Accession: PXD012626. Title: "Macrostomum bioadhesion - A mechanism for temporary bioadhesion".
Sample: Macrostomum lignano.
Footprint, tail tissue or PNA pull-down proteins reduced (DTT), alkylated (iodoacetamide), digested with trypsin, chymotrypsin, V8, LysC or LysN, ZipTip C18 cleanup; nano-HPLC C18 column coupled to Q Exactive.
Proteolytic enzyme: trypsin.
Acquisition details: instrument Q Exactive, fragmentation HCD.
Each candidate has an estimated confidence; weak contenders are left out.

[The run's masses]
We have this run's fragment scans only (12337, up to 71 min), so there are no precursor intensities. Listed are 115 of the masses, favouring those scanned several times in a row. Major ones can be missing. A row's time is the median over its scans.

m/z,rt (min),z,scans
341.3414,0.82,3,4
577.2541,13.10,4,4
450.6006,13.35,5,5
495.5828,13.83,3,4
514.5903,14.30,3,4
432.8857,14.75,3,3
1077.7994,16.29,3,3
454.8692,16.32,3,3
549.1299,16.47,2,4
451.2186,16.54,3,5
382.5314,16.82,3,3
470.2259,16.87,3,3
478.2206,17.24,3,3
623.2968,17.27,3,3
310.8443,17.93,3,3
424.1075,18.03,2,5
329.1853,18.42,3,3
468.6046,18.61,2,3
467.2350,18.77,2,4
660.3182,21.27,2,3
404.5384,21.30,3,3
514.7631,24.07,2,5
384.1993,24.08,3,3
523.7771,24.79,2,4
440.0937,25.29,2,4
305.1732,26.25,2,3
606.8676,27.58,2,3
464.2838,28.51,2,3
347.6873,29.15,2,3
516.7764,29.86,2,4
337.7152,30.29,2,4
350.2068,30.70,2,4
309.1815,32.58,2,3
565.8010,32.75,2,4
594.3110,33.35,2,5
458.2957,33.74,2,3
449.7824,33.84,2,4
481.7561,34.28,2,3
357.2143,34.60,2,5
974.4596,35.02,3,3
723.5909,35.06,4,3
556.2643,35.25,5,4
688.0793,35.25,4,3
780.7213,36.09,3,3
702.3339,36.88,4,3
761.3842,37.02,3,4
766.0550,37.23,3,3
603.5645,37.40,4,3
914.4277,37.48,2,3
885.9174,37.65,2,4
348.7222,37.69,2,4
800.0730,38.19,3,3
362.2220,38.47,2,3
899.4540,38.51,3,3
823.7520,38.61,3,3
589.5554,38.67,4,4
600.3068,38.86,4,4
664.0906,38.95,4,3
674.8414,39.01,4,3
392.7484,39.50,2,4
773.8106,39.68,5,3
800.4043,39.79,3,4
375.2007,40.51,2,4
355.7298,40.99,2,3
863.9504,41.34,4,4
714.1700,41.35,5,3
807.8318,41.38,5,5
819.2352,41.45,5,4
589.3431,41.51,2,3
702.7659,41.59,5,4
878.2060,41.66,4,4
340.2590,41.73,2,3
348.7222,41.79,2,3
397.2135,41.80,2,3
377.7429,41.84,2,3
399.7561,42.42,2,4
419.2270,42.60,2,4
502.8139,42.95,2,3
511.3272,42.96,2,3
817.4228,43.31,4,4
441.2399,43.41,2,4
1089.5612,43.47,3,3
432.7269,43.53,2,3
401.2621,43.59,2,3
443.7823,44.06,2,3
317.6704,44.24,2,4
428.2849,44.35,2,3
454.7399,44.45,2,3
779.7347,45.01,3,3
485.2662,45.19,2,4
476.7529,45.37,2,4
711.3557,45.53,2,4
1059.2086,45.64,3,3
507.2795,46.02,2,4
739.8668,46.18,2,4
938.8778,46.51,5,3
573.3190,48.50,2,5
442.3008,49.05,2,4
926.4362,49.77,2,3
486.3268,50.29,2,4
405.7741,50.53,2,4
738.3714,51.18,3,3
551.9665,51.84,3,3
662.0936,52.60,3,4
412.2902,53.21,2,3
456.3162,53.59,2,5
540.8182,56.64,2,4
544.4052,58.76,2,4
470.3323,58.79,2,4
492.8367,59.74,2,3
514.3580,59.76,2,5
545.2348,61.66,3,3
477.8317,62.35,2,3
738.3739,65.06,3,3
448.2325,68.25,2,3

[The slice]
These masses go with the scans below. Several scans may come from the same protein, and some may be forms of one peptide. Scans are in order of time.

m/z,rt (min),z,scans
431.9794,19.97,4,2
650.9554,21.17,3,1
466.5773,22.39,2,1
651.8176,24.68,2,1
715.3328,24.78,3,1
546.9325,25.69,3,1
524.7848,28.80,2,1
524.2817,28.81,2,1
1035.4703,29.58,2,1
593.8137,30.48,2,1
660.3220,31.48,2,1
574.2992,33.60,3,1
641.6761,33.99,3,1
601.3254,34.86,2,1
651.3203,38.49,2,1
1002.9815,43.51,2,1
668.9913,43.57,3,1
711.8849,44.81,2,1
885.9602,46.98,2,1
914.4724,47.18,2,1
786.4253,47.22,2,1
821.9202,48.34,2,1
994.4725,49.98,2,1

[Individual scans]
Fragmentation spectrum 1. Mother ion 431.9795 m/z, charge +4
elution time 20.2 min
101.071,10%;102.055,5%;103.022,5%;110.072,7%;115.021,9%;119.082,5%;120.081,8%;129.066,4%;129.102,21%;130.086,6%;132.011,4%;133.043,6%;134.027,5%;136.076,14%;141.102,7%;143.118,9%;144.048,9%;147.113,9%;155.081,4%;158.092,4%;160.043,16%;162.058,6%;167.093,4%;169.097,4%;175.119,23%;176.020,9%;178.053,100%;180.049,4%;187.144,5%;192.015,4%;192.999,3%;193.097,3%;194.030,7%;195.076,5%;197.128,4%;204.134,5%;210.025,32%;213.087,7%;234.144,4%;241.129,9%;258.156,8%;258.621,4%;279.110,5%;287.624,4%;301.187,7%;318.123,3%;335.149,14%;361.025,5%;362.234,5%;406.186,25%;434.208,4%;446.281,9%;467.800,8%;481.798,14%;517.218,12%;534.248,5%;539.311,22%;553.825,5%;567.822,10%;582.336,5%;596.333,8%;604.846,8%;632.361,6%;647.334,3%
Labelled peaks:
y3: 406.186
y1: 175.119
b10^2: 539.311
b9^2: 481.798
y2: 335.149
y4-NH3: 517.218
b11^2: 567.822
imm Q: 101.071
b8^2: 446.281
b2-NH3: 241.129
b12^2: 596.333
b2: 258.156
imm C(cam): 133.043
y4: 534.248
b6^2: 362.234
y1-NH3: 158.092
y5-NH3^2: 287.624
y2-NH3: 318.123
Proposed sequence: TRPVLRPAAN(deam)GGQAC(cam)R
Est. probability: 99%

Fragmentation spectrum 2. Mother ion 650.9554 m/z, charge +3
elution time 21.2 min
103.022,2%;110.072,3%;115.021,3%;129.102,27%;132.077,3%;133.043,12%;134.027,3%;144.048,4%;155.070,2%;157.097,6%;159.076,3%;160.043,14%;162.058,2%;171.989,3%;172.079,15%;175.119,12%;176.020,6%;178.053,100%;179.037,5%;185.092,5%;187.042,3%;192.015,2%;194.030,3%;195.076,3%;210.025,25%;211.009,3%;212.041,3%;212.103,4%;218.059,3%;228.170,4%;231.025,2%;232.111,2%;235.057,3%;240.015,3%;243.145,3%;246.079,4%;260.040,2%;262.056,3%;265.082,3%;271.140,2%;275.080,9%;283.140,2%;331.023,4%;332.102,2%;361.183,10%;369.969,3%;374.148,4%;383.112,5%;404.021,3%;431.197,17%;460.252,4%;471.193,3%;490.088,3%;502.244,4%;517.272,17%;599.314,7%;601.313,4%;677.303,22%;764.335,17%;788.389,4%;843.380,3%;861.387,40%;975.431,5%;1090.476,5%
Labelled peaks:
y8: 861.387
y6: 677.303
y8^2: 431.197
y5: 517.272
y7: 764.335
imm C(cam): 133.043
y1: 175.119
y3: 361.183
y9: 975.431
b10: 1090.476
internal NC(cam)V: 374.148
b2: 228.170
b4: 502.244
b5: 601.313
y4: 460.252
y8-H2O: 843.380
internal GC(cam)N: 332.102
Proposed sequence: VKNC(cam)VGTGC(cam)NPSC(cam)GVGER
Est. probability: 99%

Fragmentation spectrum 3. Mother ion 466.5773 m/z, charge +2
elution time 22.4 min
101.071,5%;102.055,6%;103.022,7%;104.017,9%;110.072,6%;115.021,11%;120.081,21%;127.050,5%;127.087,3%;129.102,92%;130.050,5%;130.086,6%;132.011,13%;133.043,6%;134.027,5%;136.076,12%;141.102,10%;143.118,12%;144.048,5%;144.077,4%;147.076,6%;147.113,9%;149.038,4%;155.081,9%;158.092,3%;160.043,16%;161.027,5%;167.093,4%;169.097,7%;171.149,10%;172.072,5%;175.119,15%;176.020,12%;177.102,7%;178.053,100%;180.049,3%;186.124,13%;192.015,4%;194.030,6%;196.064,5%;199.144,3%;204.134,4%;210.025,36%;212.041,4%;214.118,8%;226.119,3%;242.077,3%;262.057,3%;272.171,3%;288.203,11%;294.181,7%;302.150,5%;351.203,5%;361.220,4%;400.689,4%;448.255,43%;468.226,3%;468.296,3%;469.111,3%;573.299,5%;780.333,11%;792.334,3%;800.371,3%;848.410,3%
Labelled peaks: none
Proposed sequence: no reliable match

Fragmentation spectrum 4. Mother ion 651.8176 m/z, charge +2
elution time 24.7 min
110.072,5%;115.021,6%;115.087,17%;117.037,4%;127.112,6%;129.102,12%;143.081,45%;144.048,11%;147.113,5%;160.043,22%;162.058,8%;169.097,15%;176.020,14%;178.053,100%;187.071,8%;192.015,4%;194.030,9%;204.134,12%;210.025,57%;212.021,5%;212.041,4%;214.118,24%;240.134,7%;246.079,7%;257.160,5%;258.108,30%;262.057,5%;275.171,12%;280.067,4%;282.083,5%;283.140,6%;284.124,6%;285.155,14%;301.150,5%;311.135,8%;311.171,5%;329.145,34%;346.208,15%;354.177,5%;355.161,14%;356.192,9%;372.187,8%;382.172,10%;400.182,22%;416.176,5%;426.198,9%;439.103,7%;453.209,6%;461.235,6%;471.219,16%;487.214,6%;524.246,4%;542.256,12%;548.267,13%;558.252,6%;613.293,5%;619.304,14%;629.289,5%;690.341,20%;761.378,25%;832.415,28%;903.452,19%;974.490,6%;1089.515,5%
Labelled peaks:
b2: 143.081
b4: 329.145
internal AAD: 258.108
y10: 832.415
y9: 761.378
b3: 214.118
b5: 400.182
y8: 690.341
y11: 903.452
a2: 115.087
b6: 471.219
y4: 346.208
y7: 619.304
internal AAAA: 285.155
y6: 548.267
y3: 275.171
y1-H2O: 129.102
y2: 204.134
b7: 542.256
b5-H2O: 382.172
b4-H2O: 311.135
internal AD: 187.071
y9-H2O^2: 372.187
y5: 461.235
b6-H2O: 453.209
y12: 974.490
y13: 1089.515
a4: 301.150
y3-H2O: 257.160
y1: 147.113
b8: 613.293
b7-H2O: 524.246
Proposed sequence: AAADAAAAAASDAAGK
Est. probability: 99%

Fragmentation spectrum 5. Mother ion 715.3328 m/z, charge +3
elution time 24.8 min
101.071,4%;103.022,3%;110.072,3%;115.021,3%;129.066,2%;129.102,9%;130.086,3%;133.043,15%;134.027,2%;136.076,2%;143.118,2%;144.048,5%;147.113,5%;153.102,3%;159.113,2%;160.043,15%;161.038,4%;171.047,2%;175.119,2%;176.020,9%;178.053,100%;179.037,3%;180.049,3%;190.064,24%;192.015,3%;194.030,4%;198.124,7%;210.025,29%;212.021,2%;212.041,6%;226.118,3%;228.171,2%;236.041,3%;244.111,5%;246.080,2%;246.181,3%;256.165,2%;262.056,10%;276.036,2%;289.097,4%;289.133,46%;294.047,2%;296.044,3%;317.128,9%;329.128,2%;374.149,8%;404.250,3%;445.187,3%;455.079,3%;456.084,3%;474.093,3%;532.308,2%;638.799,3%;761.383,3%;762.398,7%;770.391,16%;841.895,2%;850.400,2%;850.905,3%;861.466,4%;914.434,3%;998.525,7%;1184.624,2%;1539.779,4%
Labelled peaks:
a2: 289.133
a1: 190.064
y15^2: 770.391
imm C(cam): 133.043
y1-H2O: 129.102
b2: 317.128
b3: 374.149
y9: 998.525
y7: 762.398
y1: 147.113
y8: 861.466
imm Q: 101.071
internal GAC(cam): 289.097
y15: 1539.779
b4: 445.187
y18^2: 914.434
y1-NH3: 130.086
y2: 246.181
y4: 404.250
y16^2 13C: 850.905
y15-H2O^2: 761.383
imm H: 110.072
y16-NH3^2: 841.895
y16^2: 850.400
internal AC(cam)P: 329.128
y11: 1184.624
y2-H2O: 228.171
y5: 532.308
Proposed sequence: (cam)-C(cam)VGAC(cam)PGSNSVHVTEQGTVK
Est. probability: 70%

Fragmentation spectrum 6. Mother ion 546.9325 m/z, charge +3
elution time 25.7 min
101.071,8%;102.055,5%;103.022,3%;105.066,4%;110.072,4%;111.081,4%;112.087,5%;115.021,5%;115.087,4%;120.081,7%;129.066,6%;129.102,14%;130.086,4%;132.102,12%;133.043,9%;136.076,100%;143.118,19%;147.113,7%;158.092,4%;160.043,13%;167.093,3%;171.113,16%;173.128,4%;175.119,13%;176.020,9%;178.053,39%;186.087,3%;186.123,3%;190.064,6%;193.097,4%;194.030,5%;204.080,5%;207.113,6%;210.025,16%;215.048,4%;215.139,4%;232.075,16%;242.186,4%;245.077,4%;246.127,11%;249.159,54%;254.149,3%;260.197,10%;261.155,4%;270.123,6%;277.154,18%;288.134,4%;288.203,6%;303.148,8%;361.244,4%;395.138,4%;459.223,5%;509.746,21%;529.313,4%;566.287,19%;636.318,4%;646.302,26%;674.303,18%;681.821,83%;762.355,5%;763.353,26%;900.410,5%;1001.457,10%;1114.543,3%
Labelled peaks:
imm Y: 136.076
y12^2: 681.821
a2: 249.159
y13^2: 763.353
y11^2: 646.302
y9^2: 509.746
y10^2: 566.287
y6: 674.303
b2: 277.154
internal AC(cam): 232.075
y1: 175.119
y9-NH3: 1001.457
imm C(cam): 133.043
imm Q: 101.071
y8-NH3: 900.410
internal AC(cam)-CO: 204.080
imm R-NH3: 112.087
y8^2: 459.223
y1-NH3: 158.092
internal IT: 215.139
internal YAC(cam): 395.138
y10-NH3: 1114.543
internal GQ: 186.087
Proposed sequence: LYAC(cam)ITSRPGQC(cam)GR
Est. probability: 70%
Next best: LYAC(cam)LTSRPGQC(cam)GR (prob. 30%)

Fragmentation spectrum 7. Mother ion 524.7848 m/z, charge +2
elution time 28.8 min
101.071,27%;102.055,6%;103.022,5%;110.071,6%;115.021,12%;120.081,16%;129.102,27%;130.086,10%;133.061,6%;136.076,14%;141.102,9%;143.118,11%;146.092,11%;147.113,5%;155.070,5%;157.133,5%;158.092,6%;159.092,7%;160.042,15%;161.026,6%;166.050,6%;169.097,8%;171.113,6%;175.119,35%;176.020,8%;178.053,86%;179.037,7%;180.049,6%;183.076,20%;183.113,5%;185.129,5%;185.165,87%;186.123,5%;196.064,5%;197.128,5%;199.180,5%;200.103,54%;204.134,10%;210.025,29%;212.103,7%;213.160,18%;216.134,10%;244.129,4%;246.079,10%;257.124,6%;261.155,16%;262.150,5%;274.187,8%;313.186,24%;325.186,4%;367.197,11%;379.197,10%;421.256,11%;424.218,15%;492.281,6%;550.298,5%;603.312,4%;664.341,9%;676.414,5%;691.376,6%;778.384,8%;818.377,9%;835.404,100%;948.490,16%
Labelled peaks:
y7: 835.404
a2: 185.165
y1: 175.119
b2: 213.160
y8: 948.490
imm F: 120.081
b4-NH3: 367.197
y3: 421.256
y7-NH3: 818.377
y5: 664.341
y6: 778.384
y2: 274.187
imm E: 102.055
y1-NH3: 158.092
y4: 550.298
Proposed sequence: VLGNNEFVR via the M+1 peak
Est. probability: 99%

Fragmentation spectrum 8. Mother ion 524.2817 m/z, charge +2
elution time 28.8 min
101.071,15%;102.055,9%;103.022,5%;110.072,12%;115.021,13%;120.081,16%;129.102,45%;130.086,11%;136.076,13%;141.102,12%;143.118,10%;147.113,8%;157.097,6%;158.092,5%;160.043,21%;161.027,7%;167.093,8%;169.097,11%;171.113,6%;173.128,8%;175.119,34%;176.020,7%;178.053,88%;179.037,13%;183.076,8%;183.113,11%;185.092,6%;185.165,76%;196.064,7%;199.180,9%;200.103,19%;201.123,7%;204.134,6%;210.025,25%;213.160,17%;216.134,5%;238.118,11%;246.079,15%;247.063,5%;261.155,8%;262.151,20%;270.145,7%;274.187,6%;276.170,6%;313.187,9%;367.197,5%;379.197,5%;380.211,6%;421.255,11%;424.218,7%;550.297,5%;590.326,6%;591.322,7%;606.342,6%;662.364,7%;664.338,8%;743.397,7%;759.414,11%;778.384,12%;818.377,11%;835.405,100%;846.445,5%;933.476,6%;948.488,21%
Labelled peaks:
y7: 835.405
a2: 185.165
y1: 175.119
y8: 948.488
b2: 213.160
imm F: 120.081
y6: 778.384
y7-NH3: 818.377
y3: 421.255
imm E: 102.055
y5: 664.338
y2: 274.187
y1-NH3: 158.092
y4: 550.297
b4-NH3: 367.197
Proposed sequence: VLGNNEFVR
Est. probability: 99%

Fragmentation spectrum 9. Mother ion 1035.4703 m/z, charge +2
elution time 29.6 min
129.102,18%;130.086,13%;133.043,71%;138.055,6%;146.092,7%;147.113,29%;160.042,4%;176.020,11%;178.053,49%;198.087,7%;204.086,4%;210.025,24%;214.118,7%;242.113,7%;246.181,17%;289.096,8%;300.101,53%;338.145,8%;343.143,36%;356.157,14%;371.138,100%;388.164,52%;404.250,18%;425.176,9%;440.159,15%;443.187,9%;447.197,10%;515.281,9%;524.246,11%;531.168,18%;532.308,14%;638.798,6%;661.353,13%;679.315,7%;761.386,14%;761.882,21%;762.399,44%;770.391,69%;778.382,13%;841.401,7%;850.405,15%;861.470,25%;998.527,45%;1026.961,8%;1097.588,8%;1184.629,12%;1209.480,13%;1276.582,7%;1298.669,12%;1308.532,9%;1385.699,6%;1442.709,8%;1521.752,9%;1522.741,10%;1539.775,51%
Labelled peaks:
b4: 371.138
imm C(cam): 133.043
y15^2: 770.391
b3: 300.101
internal VGAC(cam): 388.164
y15: 1539.775
y9: 998.527
y7: 762.399
a4: 343.143
y1: 147.113
y8: 861.470
y15-NH3^2: 761.882
y1-H2O: 129.102
b5: 531.168
y4: 404.250
y2: 246.181
y16^2: 850.405
y15-H2O^2: 761.386
internal PGSN: 356.157
y5: 532.308
y1-NH3: 130.086
b12: 1209.480
y6: 661.353
y11: 1184.629
y12: 1298.669
y15-NH3: 1522.741
internal PGSNS: 443.187
y5-NH3: 515.281
y15-H2O: 1521.752
b13: 1308.532
internal GAC(cam): 289.096
parent-NH3^2: 1026.961
y10: 1097.588
y14: 1442.709
internal PGS: 242.113
y16-H2O^2: 841.401
y13: 1385.699
Proposed sequence: C(pyrocam)VGAC(cam)PGSNSVHVTEQGTVK
Est. probability: 70%

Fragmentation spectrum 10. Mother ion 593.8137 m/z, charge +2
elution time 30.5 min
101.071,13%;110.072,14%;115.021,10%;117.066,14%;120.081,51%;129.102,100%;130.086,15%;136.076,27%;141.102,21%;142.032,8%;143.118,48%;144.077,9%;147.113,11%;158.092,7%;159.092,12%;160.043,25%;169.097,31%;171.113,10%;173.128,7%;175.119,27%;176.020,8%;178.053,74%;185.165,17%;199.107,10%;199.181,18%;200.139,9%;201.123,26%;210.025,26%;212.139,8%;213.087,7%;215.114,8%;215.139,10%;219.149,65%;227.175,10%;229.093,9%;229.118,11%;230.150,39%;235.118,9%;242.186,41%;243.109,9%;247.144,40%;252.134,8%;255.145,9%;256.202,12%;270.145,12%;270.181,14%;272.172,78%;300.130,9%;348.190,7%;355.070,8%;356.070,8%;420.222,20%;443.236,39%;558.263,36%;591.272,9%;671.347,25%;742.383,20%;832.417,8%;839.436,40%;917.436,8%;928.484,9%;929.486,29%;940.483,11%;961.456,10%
Labelled peaks:
y2: 272.172
a2: 219.149
imm F: 120.081
b2: 247.144
y8: 839.436
y4: 443.236
y5: 558.263
y1: 175.119
y6: 671.347
y8^2: 420.222
y7: 742.383
internal TPA: 270.145
y9: 940.483
y2-NH3: 255.145
internal TPA-H2O: 252.134
y1-NH3: 158.092
b3: 348.190
Proposed sequence: FVTPALN(deam)GNPR
Est. probability: 98%

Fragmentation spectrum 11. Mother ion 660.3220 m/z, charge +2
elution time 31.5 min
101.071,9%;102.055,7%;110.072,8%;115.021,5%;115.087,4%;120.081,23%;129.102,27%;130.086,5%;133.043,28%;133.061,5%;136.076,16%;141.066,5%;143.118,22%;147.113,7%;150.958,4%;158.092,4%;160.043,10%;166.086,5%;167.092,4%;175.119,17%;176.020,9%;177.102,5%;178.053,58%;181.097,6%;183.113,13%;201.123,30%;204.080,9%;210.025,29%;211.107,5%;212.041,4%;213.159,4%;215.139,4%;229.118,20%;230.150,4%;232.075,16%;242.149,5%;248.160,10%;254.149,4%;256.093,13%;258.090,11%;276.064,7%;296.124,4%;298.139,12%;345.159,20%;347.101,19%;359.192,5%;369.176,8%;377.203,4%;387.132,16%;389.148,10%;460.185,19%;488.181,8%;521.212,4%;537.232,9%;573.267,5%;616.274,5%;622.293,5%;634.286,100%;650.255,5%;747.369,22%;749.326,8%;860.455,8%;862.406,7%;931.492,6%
Labelled peaks:
y5: 634.286
a2: 201.123
imm C(cam): 133.043
y1-H2O: 129.102
y6: 747.369
internal C(cam)AL: 345.159
b2: 229.118
internal DC(cam)A: 347.101
b4: 460.185
internal PC(cam)E: 387.132
b3: 389.148
y2: 248.160
y4: 537.232
y7: 860.455
internal PC(cam)ET: 488.181
imm E: 102.055
y1: 147.113
y8: 931.492
y1-NH3: 130.086
b5: 573.267
y3-H2O: 359.192
y5-H2O: 616.274
b2-H2O: 211.107
y3: 377.203
y2-H2O: 230.150
Proposed sequence: IDC(cam)ALIPC(cam)ETK
Est. probability: 99%

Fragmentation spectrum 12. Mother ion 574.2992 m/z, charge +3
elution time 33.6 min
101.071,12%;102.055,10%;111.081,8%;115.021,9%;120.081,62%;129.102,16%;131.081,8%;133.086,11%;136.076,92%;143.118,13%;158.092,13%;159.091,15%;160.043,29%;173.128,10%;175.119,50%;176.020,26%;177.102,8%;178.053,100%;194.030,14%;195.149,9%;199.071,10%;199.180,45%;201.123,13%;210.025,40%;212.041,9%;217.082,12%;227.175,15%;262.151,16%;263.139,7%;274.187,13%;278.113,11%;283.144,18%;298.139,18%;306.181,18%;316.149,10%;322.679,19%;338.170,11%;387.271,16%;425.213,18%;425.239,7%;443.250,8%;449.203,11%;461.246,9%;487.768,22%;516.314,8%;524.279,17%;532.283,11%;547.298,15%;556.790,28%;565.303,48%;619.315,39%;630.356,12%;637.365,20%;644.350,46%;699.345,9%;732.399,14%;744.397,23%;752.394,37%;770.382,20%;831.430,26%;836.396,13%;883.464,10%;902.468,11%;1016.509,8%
Labelled peaks:
imm Y: 136.076
y1: 175.119
a2: 199.180
y7: 831.430
y6: 744.397
internal DTV-H2O: 298.139
y3: 387.271
b2: 227.175
y2: 274.187
y1-NH3: 158.092
y5: 630.356
y8: 902.468
imm E: 102.055
internal DTV: 316.149
b4: 443.250
y4: 516.314
y9: 1016.509
b4-H2O: 425.239
Proposed sequence: IIDTVYNASNNELVR
Est. probability: 99%

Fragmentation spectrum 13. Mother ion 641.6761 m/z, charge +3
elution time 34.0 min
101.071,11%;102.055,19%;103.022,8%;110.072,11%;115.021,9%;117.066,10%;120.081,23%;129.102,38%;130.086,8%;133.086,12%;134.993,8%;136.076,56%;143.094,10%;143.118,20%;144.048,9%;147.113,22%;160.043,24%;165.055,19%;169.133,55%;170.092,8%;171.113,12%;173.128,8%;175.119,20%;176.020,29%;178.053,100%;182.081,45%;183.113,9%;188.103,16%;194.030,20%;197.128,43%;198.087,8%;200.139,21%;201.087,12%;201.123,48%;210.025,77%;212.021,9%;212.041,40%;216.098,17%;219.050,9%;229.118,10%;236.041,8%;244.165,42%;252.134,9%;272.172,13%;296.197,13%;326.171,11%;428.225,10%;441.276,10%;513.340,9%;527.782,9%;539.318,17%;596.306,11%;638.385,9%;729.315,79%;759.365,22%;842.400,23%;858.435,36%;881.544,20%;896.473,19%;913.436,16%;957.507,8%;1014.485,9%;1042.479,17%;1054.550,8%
Labelled peaks:
b6: 729.315
y2: 244.165
y1-H2O: 129.102
b7: 842.400
y1: 147.113
y9: 881.544
imm E: 102.055
b9: 1042.479
b8: 913.436
y9^2: 441.276
b3: 428.225
a9: 1014.485
y5: 513.340
y1-NH3: 130.086
Proposed sequence: (cam)-RVDGEDIAEPTAVGLVPK
Est. probability: 25%

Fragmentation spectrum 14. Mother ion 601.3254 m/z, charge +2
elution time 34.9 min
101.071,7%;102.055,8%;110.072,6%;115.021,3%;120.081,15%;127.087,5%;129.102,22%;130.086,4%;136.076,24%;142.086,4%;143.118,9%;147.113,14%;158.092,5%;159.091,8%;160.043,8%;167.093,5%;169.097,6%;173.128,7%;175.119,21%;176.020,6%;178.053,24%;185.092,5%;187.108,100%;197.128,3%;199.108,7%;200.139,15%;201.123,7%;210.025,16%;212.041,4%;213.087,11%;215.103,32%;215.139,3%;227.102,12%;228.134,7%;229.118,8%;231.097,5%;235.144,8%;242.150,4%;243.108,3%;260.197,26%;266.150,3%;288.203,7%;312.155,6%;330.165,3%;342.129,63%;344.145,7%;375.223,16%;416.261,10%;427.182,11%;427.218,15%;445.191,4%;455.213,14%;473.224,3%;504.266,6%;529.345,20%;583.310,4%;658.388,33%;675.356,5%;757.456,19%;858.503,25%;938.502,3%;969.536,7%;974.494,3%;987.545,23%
Labelled peaks:
a2: 187.108
y5: 658.388
b2: 215.103
y7: 858.503
y8: 987.545
y1: 175.119
y4: 529.345
y6: 757.456
internal ET-H2O: 213.087
b4-H2O: 427.182
y3: 416.261
imm E: 102.055
internal VE: 229.118
b3: 344.145
internal TV: 201.123
internal TV-CO: 173.128
y2: 288.203
y8-H2O: 969.536
imm Q: 101.071
internal VET-H2O: 312.155
y1-NH3: 158.092
internal ET: 231.097
b4: 445.191
internal LQ: 242.150
internal VET: 330.165
Proposed sequence: DVETVELQLR
Est. probability: 99%

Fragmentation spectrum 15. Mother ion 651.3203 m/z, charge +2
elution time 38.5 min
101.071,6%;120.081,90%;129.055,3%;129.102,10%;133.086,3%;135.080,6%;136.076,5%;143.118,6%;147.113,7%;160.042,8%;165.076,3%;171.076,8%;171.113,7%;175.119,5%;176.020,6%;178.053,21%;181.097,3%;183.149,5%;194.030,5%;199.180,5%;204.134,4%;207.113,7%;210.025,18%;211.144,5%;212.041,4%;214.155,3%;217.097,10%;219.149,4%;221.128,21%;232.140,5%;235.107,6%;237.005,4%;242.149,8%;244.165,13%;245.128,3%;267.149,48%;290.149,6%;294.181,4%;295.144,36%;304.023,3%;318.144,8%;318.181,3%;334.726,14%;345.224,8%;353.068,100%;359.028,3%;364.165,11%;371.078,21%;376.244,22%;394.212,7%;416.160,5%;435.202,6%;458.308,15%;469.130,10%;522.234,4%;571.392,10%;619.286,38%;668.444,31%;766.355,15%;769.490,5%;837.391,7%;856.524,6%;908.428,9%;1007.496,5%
Labelled peaks:
imm F: 120.081
a2: 267.149
y6: 619.286
b2: 295.144
y7: 766.355
y3: 364.165
y1-H2O: 129.102
y9: 908.428
internal VAA: 242.149
b3: 394.212
y1: 147.113
y8: 837.391
y4: 435.202
internal AAF: 290.149
internal PSAC(cam): 416.160
y10: 1007.496
y2: 204.134
y5: 522.234
internal FVA: 318.181
Proposed sequence: FFVAAFPSAC(cam)GK
Est. probability: 99%

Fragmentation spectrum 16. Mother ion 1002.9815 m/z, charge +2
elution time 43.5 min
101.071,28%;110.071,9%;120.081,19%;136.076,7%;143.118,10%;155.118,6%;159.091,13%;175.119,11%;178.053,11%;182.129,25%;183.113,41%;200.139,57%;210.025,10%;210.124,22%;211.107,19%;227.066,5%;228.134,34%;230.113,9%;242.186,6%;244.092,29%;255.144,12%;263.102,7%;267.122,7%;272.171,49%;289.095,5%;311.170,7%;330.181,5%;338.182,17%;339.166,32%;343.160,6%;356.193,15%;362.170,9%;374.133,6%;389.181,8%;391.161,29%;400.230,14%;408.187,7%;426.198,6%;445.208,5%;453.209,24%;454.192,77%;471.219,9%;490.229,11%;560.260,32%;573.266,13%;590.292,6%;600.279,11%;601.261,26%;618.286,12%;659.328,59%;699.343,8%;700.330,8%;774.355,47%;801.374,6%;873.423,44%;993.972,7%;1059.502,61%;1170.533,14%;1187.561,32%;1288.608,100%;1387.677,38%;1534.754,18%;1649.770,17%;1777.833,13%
Labelled peaks:
y10: 1288.608
b4-NH3: 454.192
y8: 1059.502
y5: 659.328
a2: 200.139
y2: 272.171
y6: 774.355
y7: 873.423
y11: 1387.677
b2: 228.134
y9: 1187.561
y4: 560.260
b3-NH3: 339.166
internal QD: 244.092
internal QDF: 391.161
a1: 101.071
b5-NH3: 601.261
b4-H2O: 453.209
b2-H2O: 210.124
b2-NH3: 211.107
imm F: 120.081
y12: 1534.754
b3-H2O: 338.182
y13: 1649.770
b3: 356.193
y3: 400.230
y9-NH3: 1170.533
y14: 1777.833
imm W: 159.091
y2-NH3: 255.144
b5: 618.286
y1: 175.119
b5-H2O: 600.279
internal VQDF: 490.229
b4: 471.219
internal TQ: 230.113
internal DFV: 362.170
b6-NH3: 700.330
b6-H2O: 699.343
internal DF: 263.102
parent-H2O^2: 993.972
b7-NH3: 801.374
internal VQD: 343.160
a5: 590.292
internal C(cam)Q: 289.095
Proposed sequence: QVQDFVTQWVDVC(cam)QPR
Est. probability: 99%

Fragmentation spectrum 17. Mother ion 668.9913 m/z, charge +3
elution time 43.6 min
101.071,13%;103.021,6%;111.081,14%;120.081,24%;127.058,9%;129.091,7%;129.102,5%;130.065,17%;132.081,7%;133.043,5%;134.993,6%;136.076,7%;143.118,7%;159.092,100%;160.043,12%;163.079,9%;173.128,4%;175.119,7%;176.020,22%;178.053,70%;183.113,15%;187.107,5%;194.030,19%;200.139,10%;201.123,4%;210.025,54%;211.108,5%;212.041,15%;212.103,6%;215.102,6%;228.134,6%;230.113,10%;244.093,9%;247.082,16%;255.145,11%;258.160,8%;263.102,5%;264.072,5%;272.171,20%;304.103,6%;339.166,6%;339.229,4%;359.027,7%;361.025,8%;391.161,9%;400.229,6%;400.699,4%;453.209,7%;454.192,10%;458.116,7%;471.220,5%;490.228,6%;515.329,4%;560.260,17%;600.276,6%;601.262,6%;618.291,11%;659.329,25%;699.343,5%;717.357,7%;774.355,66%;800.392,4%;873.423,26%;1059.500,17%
The same neutral mass as scan 16, in a different charge state and at about the same time. Recurring here: that scan's y1, y2, y3, y4, y5, y6, y7 and y8.
Labelled peaks:
imm W: 159.092
y6: 774.355
y7: 873.423
y5: 659.329
imm F: 120.081
y2: 272.171
y4: 560.260
y8: 1059.500
internal VT-H2O: 183.113
a1: 101.071
b5: 618.291
y2-NH3: 255.145
internal TQ: 230.113
a2: 200.139
b4-NH3: 454.192
internal QD: 244.093
internal QDF: 391.161
b6: 717.357
b4-H2O: 453.209
y1: 175.119
internal VD: 215.102
b3-NH3: 339.166
b5-H2O: 600.276
b2: 228.134
b5-NH3: 601.262
internal TQ-H2O: 212.103
y3: 400.229
internal VQDF: 490.228
internal VD-CO: 187.107
imm C(cam): 133.043
b2-NH3: 211.108
internal DF: 263.102
b6-H2O: 699.343
b4: 471.220
internal VT-CO: 173.128
b7-H2O: 800.392
internal VT: 201.123
Proposed sequence: QVQDFVTQWVDVC(cam)QPR
Est. probability: 99%

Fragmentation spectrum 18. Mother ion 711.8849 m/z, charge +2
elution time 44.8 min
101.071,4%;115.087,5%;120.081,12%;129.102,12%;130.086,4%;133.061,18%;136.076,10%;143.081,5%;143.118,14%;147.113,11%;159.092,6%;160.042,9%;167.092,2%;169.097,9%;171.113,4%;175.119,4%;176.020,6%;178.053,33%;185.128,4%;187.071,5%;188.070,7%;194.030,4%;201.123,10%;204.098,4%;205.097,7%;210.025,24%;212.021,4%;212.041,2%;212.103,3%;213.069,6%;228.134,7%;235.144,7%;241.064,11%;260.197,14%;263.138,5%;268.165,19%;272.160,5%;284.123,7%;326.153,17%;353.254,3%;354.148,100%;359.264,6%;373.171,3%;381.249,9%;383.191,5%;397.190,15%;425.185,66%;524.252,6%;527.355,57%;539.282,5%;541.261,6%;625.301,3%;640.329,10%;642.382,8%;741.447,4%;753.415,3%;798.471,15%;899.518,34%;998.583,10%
Labelled peaks:
b3: 354.148
b4: 425.185
y5: 527.355
y9: 899.518
internal PAV: 268.165
a3: 326.153
a4: 397.190
y8: 798.471
y2: 260.197
internal AV-CO: 143.118
y1-H2O: 129.102
y1: 147.113
b2: 241.064
internal VT: 201.123
y10: 998.583
internal PLAV: 381.249
internal PA: 169.097
y6: 642.382
internal DPA: 284.123
b5: 524.252
a2: 213.069
y3: 359.264
internal VDPA: 383.191
internal AVT: 272.160
internal AV: 171.113
y7: 741.447
internal LA: 185.128
y1-NH3: 130.086
internal TGVD: 373.171
b6: 625.301
Proposed sequence: C(pyrocam)PLAVTGVDPAVLK
Est. probability: 75%

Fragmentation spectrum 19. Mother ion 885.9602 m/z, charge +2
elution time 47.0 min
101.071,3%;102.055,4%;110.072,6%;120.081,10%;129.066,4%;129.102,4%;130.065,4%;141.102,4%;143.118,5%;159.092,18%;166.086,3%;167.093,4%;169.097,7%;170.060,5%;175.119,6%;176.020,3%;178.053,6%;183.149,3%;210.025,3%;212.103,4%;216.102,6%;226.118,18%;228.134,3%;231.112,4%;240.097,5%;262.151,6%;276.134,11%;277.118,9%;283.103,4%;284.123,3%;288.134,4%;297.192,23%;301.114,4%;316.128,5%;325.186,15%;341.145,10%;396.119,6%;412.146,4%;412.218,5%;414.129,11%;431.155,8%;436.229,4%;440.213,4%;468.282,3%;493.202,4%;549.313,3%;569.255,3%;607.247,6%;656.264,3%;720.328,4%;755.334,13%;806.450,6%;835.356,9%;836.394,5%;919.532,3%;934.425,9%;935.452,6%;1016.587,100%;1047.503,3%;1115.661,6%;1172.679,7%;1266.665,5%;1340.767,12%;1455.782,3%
Labelled peaks:
y10: 1016.587
imm W: 159.092
internal PAG: 226.118
internal PAGV: 325.186
b7: 755.334
y14: 1340.767
imm F: 120.081
internal DPAG: 341.145
b3: 431.155
internal PA: 169.097
y12: 1172.679
y11: 1115.661
y8: 806.450
y1: 175.119
b2: 316.128
y4: 436.229
internal AG: 129.066
a2: 288.134
imm E: 102.055
internal PA-CO: 141.102
internal PISGI: 468.282
internal DPA: 284.123
y15: 1455.782
b6: 656.264
internal AG-CO: 101.071
y9: 919.532
internal AGV: 228.134
y5: 549.313
Proposed sequence: WEDPAGVPISGIIFGGR
Est. probability: 99%

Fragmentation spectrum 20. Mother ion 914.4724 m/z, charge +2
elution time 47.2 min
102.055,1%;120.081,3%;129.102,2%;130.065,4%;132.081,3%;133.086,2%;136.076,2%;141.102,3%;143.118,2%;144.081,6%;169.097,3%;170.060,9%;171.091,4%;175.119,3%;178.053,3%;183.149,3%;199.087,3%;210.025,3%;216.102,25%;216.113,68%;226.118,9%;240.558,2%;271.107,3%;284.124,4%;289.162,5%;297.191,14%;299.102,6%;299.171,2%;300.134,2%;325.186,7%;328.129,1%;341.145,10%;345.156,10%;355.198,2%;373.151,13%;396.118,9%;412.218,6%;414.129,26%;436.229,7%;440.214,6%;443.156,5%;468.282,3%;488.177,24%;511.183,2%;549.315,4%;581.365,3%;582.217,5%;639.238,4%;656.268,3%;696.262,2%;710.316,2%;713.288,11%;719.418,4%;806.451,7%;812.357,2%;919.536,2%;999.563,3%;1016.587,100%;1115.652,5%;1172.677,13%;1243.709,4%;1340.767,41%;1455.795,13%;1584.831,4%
Compared with scan 19, this peptide measures about 57.02 Da heavier. The peaks in common include scan 19's y5, y8, y9, y10, y11, y12, y14 and y15. Shifted by that mass: scan 19's b2 to 373.151, b3 to 488.177, b6 to 713.288, b7 to 812.357.
Labelled peaks:
y10: 1016.587
a1: 216.113
y14: 1340.767
b3: 488.177
y12: 1172.677
y15: 1455.795
b2: 373.151
b6: 713.288
a2: 345.156
internal DPAG: 341.145
internal PAG: 226.118
internal PAGV: 325.186
y4: 436.229
y8: 806.451
y11: 1115.652
y3: 289.162
y7: 719.418
internal DPA: 284.124
y5: 549.315
y16: 1584.831
y13: 1243.709
y1: 175.119
internal PISGI: 468.282
b5: 656.268
internal PA: 169.097
y10-NH3: 999.563
imm F: 120.081
internal PA-CO: 141.102
internal PISGII: 581.365
y9: 919.536
internal PISG: 355.198
b7: 812.357
imm E: 102.055
Proposed sequence: (cam)-WEDPAGVPISGIIFGGR
Est. probability: 80%
Next best: WE(cam)DPAGVPISGIIFGGR (prob. 5%)

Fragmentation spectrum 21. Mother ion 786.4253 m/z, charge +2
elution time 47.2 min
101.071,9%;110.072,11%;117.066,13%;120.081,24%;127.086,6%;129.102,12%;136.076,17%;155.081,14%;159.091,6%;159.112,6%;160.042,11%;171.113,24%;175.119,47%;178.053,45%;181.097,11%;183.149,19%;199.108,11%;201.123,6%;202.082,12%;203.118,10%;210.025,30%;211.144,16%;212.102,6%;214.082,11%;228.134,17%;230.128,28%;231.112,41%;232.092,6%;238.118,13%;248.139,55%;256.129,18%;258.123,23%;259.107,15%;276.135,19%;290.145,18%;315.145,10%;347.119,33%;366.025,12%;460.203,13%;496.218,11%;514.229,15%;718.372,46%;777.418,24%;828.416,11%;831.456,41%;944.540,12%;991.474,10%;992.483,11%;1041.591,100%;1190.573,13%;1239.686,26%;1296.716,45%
Labelled peaks:
y9: 1041.591
a2: 248.139
y1: 175.119
y6: 718.372
y12: 1296.716
y7: 831.456
y11: 1239.686
parent-H2O^2: 777.418
imm F: 120.081
internal PT-CO: 171.113
b2-H2O: 258.123
b2: 276.135
internal PL-CO: 183.149
y2: 290.145
internal GPT: 256.129
internal PL: 211.144
b2-NH3: 259.107
b5-NH3: 514.229
internal GP: 155.081
internal GPT-H2O: 238.118
y8: 944.540
internal PT-H2O: 181.097
internal PT: 199.108
b3-H2O: 315.145
a1: 101.071
internal LS: 201.123
internal GP-CO: 127.086
Proposed sequence: QFGPTPLLSVLEDR
Est. probability: 99%

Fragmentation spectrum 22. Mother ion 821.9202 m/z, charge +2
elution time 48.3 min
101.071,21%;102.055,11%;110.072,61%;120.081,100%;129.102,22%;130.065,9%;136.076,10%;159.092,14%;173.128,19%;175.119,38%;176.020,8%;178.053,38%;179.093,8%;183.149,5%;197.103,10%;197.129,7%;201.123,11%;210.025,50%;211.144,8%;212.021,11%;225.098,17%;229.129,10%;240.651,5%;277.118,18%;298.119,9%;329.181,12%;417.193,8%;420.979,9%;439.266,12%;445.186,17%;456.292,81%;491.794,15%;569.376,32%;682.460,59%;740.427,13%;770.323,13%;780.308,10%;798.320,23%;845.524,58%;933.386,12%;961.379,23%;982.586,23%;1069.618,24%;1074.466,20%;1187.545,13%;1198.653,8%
Labelled peaks:
imm F: 120.081
y4: 456.292
imm H: 110.072
y6: 682.460
y7: 845.524
y1: 175.119
y5: 569.376
y9: 1069.618
b6: 798.320
y8: 982.586
b7: 961.379
imm Q: 101.071
b8: 1074.466
internal FE: 277.118
b3: 445.186
internal SH: 225.098
y8^2: 491.794
imm W: 159.092
b9: 1187.545
a6: 770.323
a7: 933.386
y4-NH3: 439.266
imm E: 102.055
b6-H2O: 780.308
y2-NH3: 229.129
imm Y: 136.076
internal SH-CO: 197.103
b2: 298.119
a3: 417.193
y10: 1198.653
internal LP: 211.144
internal LP-CO: 183.149
Proposed sequence: (pyro)-QWFESHYLLPLAR
Est. probability: 99%

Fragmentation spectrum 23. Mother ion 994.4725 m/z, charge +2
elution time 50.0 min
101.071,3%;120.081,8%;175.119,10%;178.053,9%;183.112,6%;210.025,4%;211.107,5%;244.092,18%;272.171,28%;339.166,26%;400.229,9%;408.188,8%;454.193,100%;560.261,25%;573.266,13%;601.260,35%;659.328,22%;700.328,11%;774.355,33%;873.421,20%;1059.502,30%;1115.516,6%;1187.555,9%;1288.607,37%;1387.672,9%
Against scan 16, the neutral mass is about 17.02 Da lighter. Shared peaks include scan 16's y4, y5, y6, y7, y8, y9, y10 and y11. Moved by the same mass: that scan's b3 to 339.166, b4 to 454.193, b5 to 601.260.
Labelled peaks:
b4: 454.193
y10: 1288.607
b5: 601.260
y6: 774.355
y8: 1059.502
y2: 272.171
b3: 339.166
y4: 560.261
y5: 659.328
y7: 873.421
internal QD: 244.092
a5: 573.266
b6: 700.328
y1: 175.119
y11: 1387.672
y9: 1187.555
y3: 400.229
imm F: 120.081
b9: 1115.516
a2: 183.112
b2: 211.107
imm Q: 101.071
Proposed sequence: (pyro)-QVQDFVTQWVDVC(cam)QPR
Est. probability: 99%

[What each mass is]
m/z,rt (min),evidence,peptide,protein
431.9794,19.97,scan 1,TRPVLRPAAN(deam)GGQAC(cam)R,SCO-spondin (A0A267FNX5)
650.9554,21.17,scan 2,VKNC(cam)VGTGC(cam)NPSC(cam)GVGER,SCO-spondin (A0A267FNX5)
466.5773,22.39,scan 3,unknown,-
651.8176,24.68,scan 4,AAADAAAAAASDAAGK,40S ribosomal protein S8 (A0A267G1U1)
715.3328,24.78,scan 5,(cam)-C(cam)VGAC(cam)PGSNSVHVTEQGTVK (uncertain),"SCO-spondin (A0A267FNX5), if the peptide is right"
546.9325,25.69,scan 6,LYAC(cam)ITSRPGQC(cam)GR (I or L uncertain),40S ribosomal protein S8 (A0A267G1U1)
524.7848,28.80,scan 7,VLGNNEFVR via the M+1 peak,Uncharacterized protein (A0A267ENW8)
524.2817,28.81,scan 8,VLGNNEFVR,Uncharacterized protein (A0A267ENW8)
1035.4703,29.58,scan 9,C(pyrocam)VGAC(cam)PGSNSVHVTEQGTVK (uncertain),"SCO-spondin (A0A267FNX5), if the peptide is right"
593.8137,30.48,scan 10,FVTPALN(deam)GNPR,carbonic anhydrase (A0A1I8HDX5)
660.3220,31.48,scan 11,IDC(cam)ALIPC(cam)ETK,carbonic anhydrase (A0A1I8HDX5)
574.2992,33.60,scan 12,IIDTVYNASNNELVR,40S ribosomal protein S8 (A0A267G1U1)
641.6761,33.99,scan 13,(cam)-RVDGEDIAEPTAVGLVPK (only a guess),"Uncharacterized protein (A0A267ENW8), if the peptide is right"
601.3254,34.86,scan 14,DVETVELQLR,carbonic anhydrase (A0A1I8HDX5)
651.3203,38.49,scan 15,FFVAAFPSAC(cam)GK,Uncharacterized protein (A0A267ENW8)
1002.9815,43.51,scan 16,QVQDFVTQWVDVC(cam)QPR,Uncharacterized protein (A0A267ENW8)
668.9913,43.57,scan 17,QVQDFVTQWVDVC(cam)QPR,Uncharacterized protein (A0A267ENW8)
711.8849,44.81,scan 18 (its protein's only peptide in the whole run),C(pyrocam)PLAVTGVDPAVLK (uncertain),"Arginine kinase (A0A1I8GDQ9), if the peptide is right (rests on one peptide)"
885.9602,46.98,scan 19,WEDPAGVPISGIIFGGR,Uncharacterized protein (A0A267ENW8)
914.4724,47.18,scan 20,(cam)-WEDPAGVPISGIIFGGR (site uncertain),Uncharacterized protein (A0A267ENW8)
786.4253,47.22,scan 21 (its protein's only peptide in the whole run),QFGPTPLLSVLEDR,Long-chain-fatty-acid--CoA ligase (A0A267G821) (rests on one peptide)
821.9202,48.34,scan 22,(pyro)-QWFESHYLLPLAR,40S ribosomal protein S8 (A0A267G1U1)
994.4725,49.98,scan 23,(pyro)-QVQDFVTQWVDVC(cam)QPR,Uncharacterized protein (A0A267ENW8)

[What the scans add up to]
- Scans 1 and 2: 2 peptides of SCO-spondin (BOX15_Mlig000138g1, A0A267FNX5). These scans cover residues 4662-4679 and 4682-4697 of its 5093 residues. Scans 5 and 9 may belong here too.
- Scans 4, 6, 12 and 22: 4 peptides of 40S ribosomal protein S8 (BOX15_Mlig003328g1, A0A267G1U1). These scans cover residues 79-93, 112-124, 132-147 and 196-209 of its 233 residues.
- Scans 7, 8, 15, 16, 17, 19, 20 and 23: 4 peptides of Uncharacterized protein (BOX15_Mlig007627g1, A0A267ENW8). These scans cover residues 35-50, 193-201, 289-300 and 432-448 of its 633 residues. Scan 13 may belong here too.
- Scans 10, 11 and 14: 3 peptides of carbonic anhydrase (A0A1I8HDX5). These scans cover residues 233-243, 330-340 and 547-556 of its 654 residues.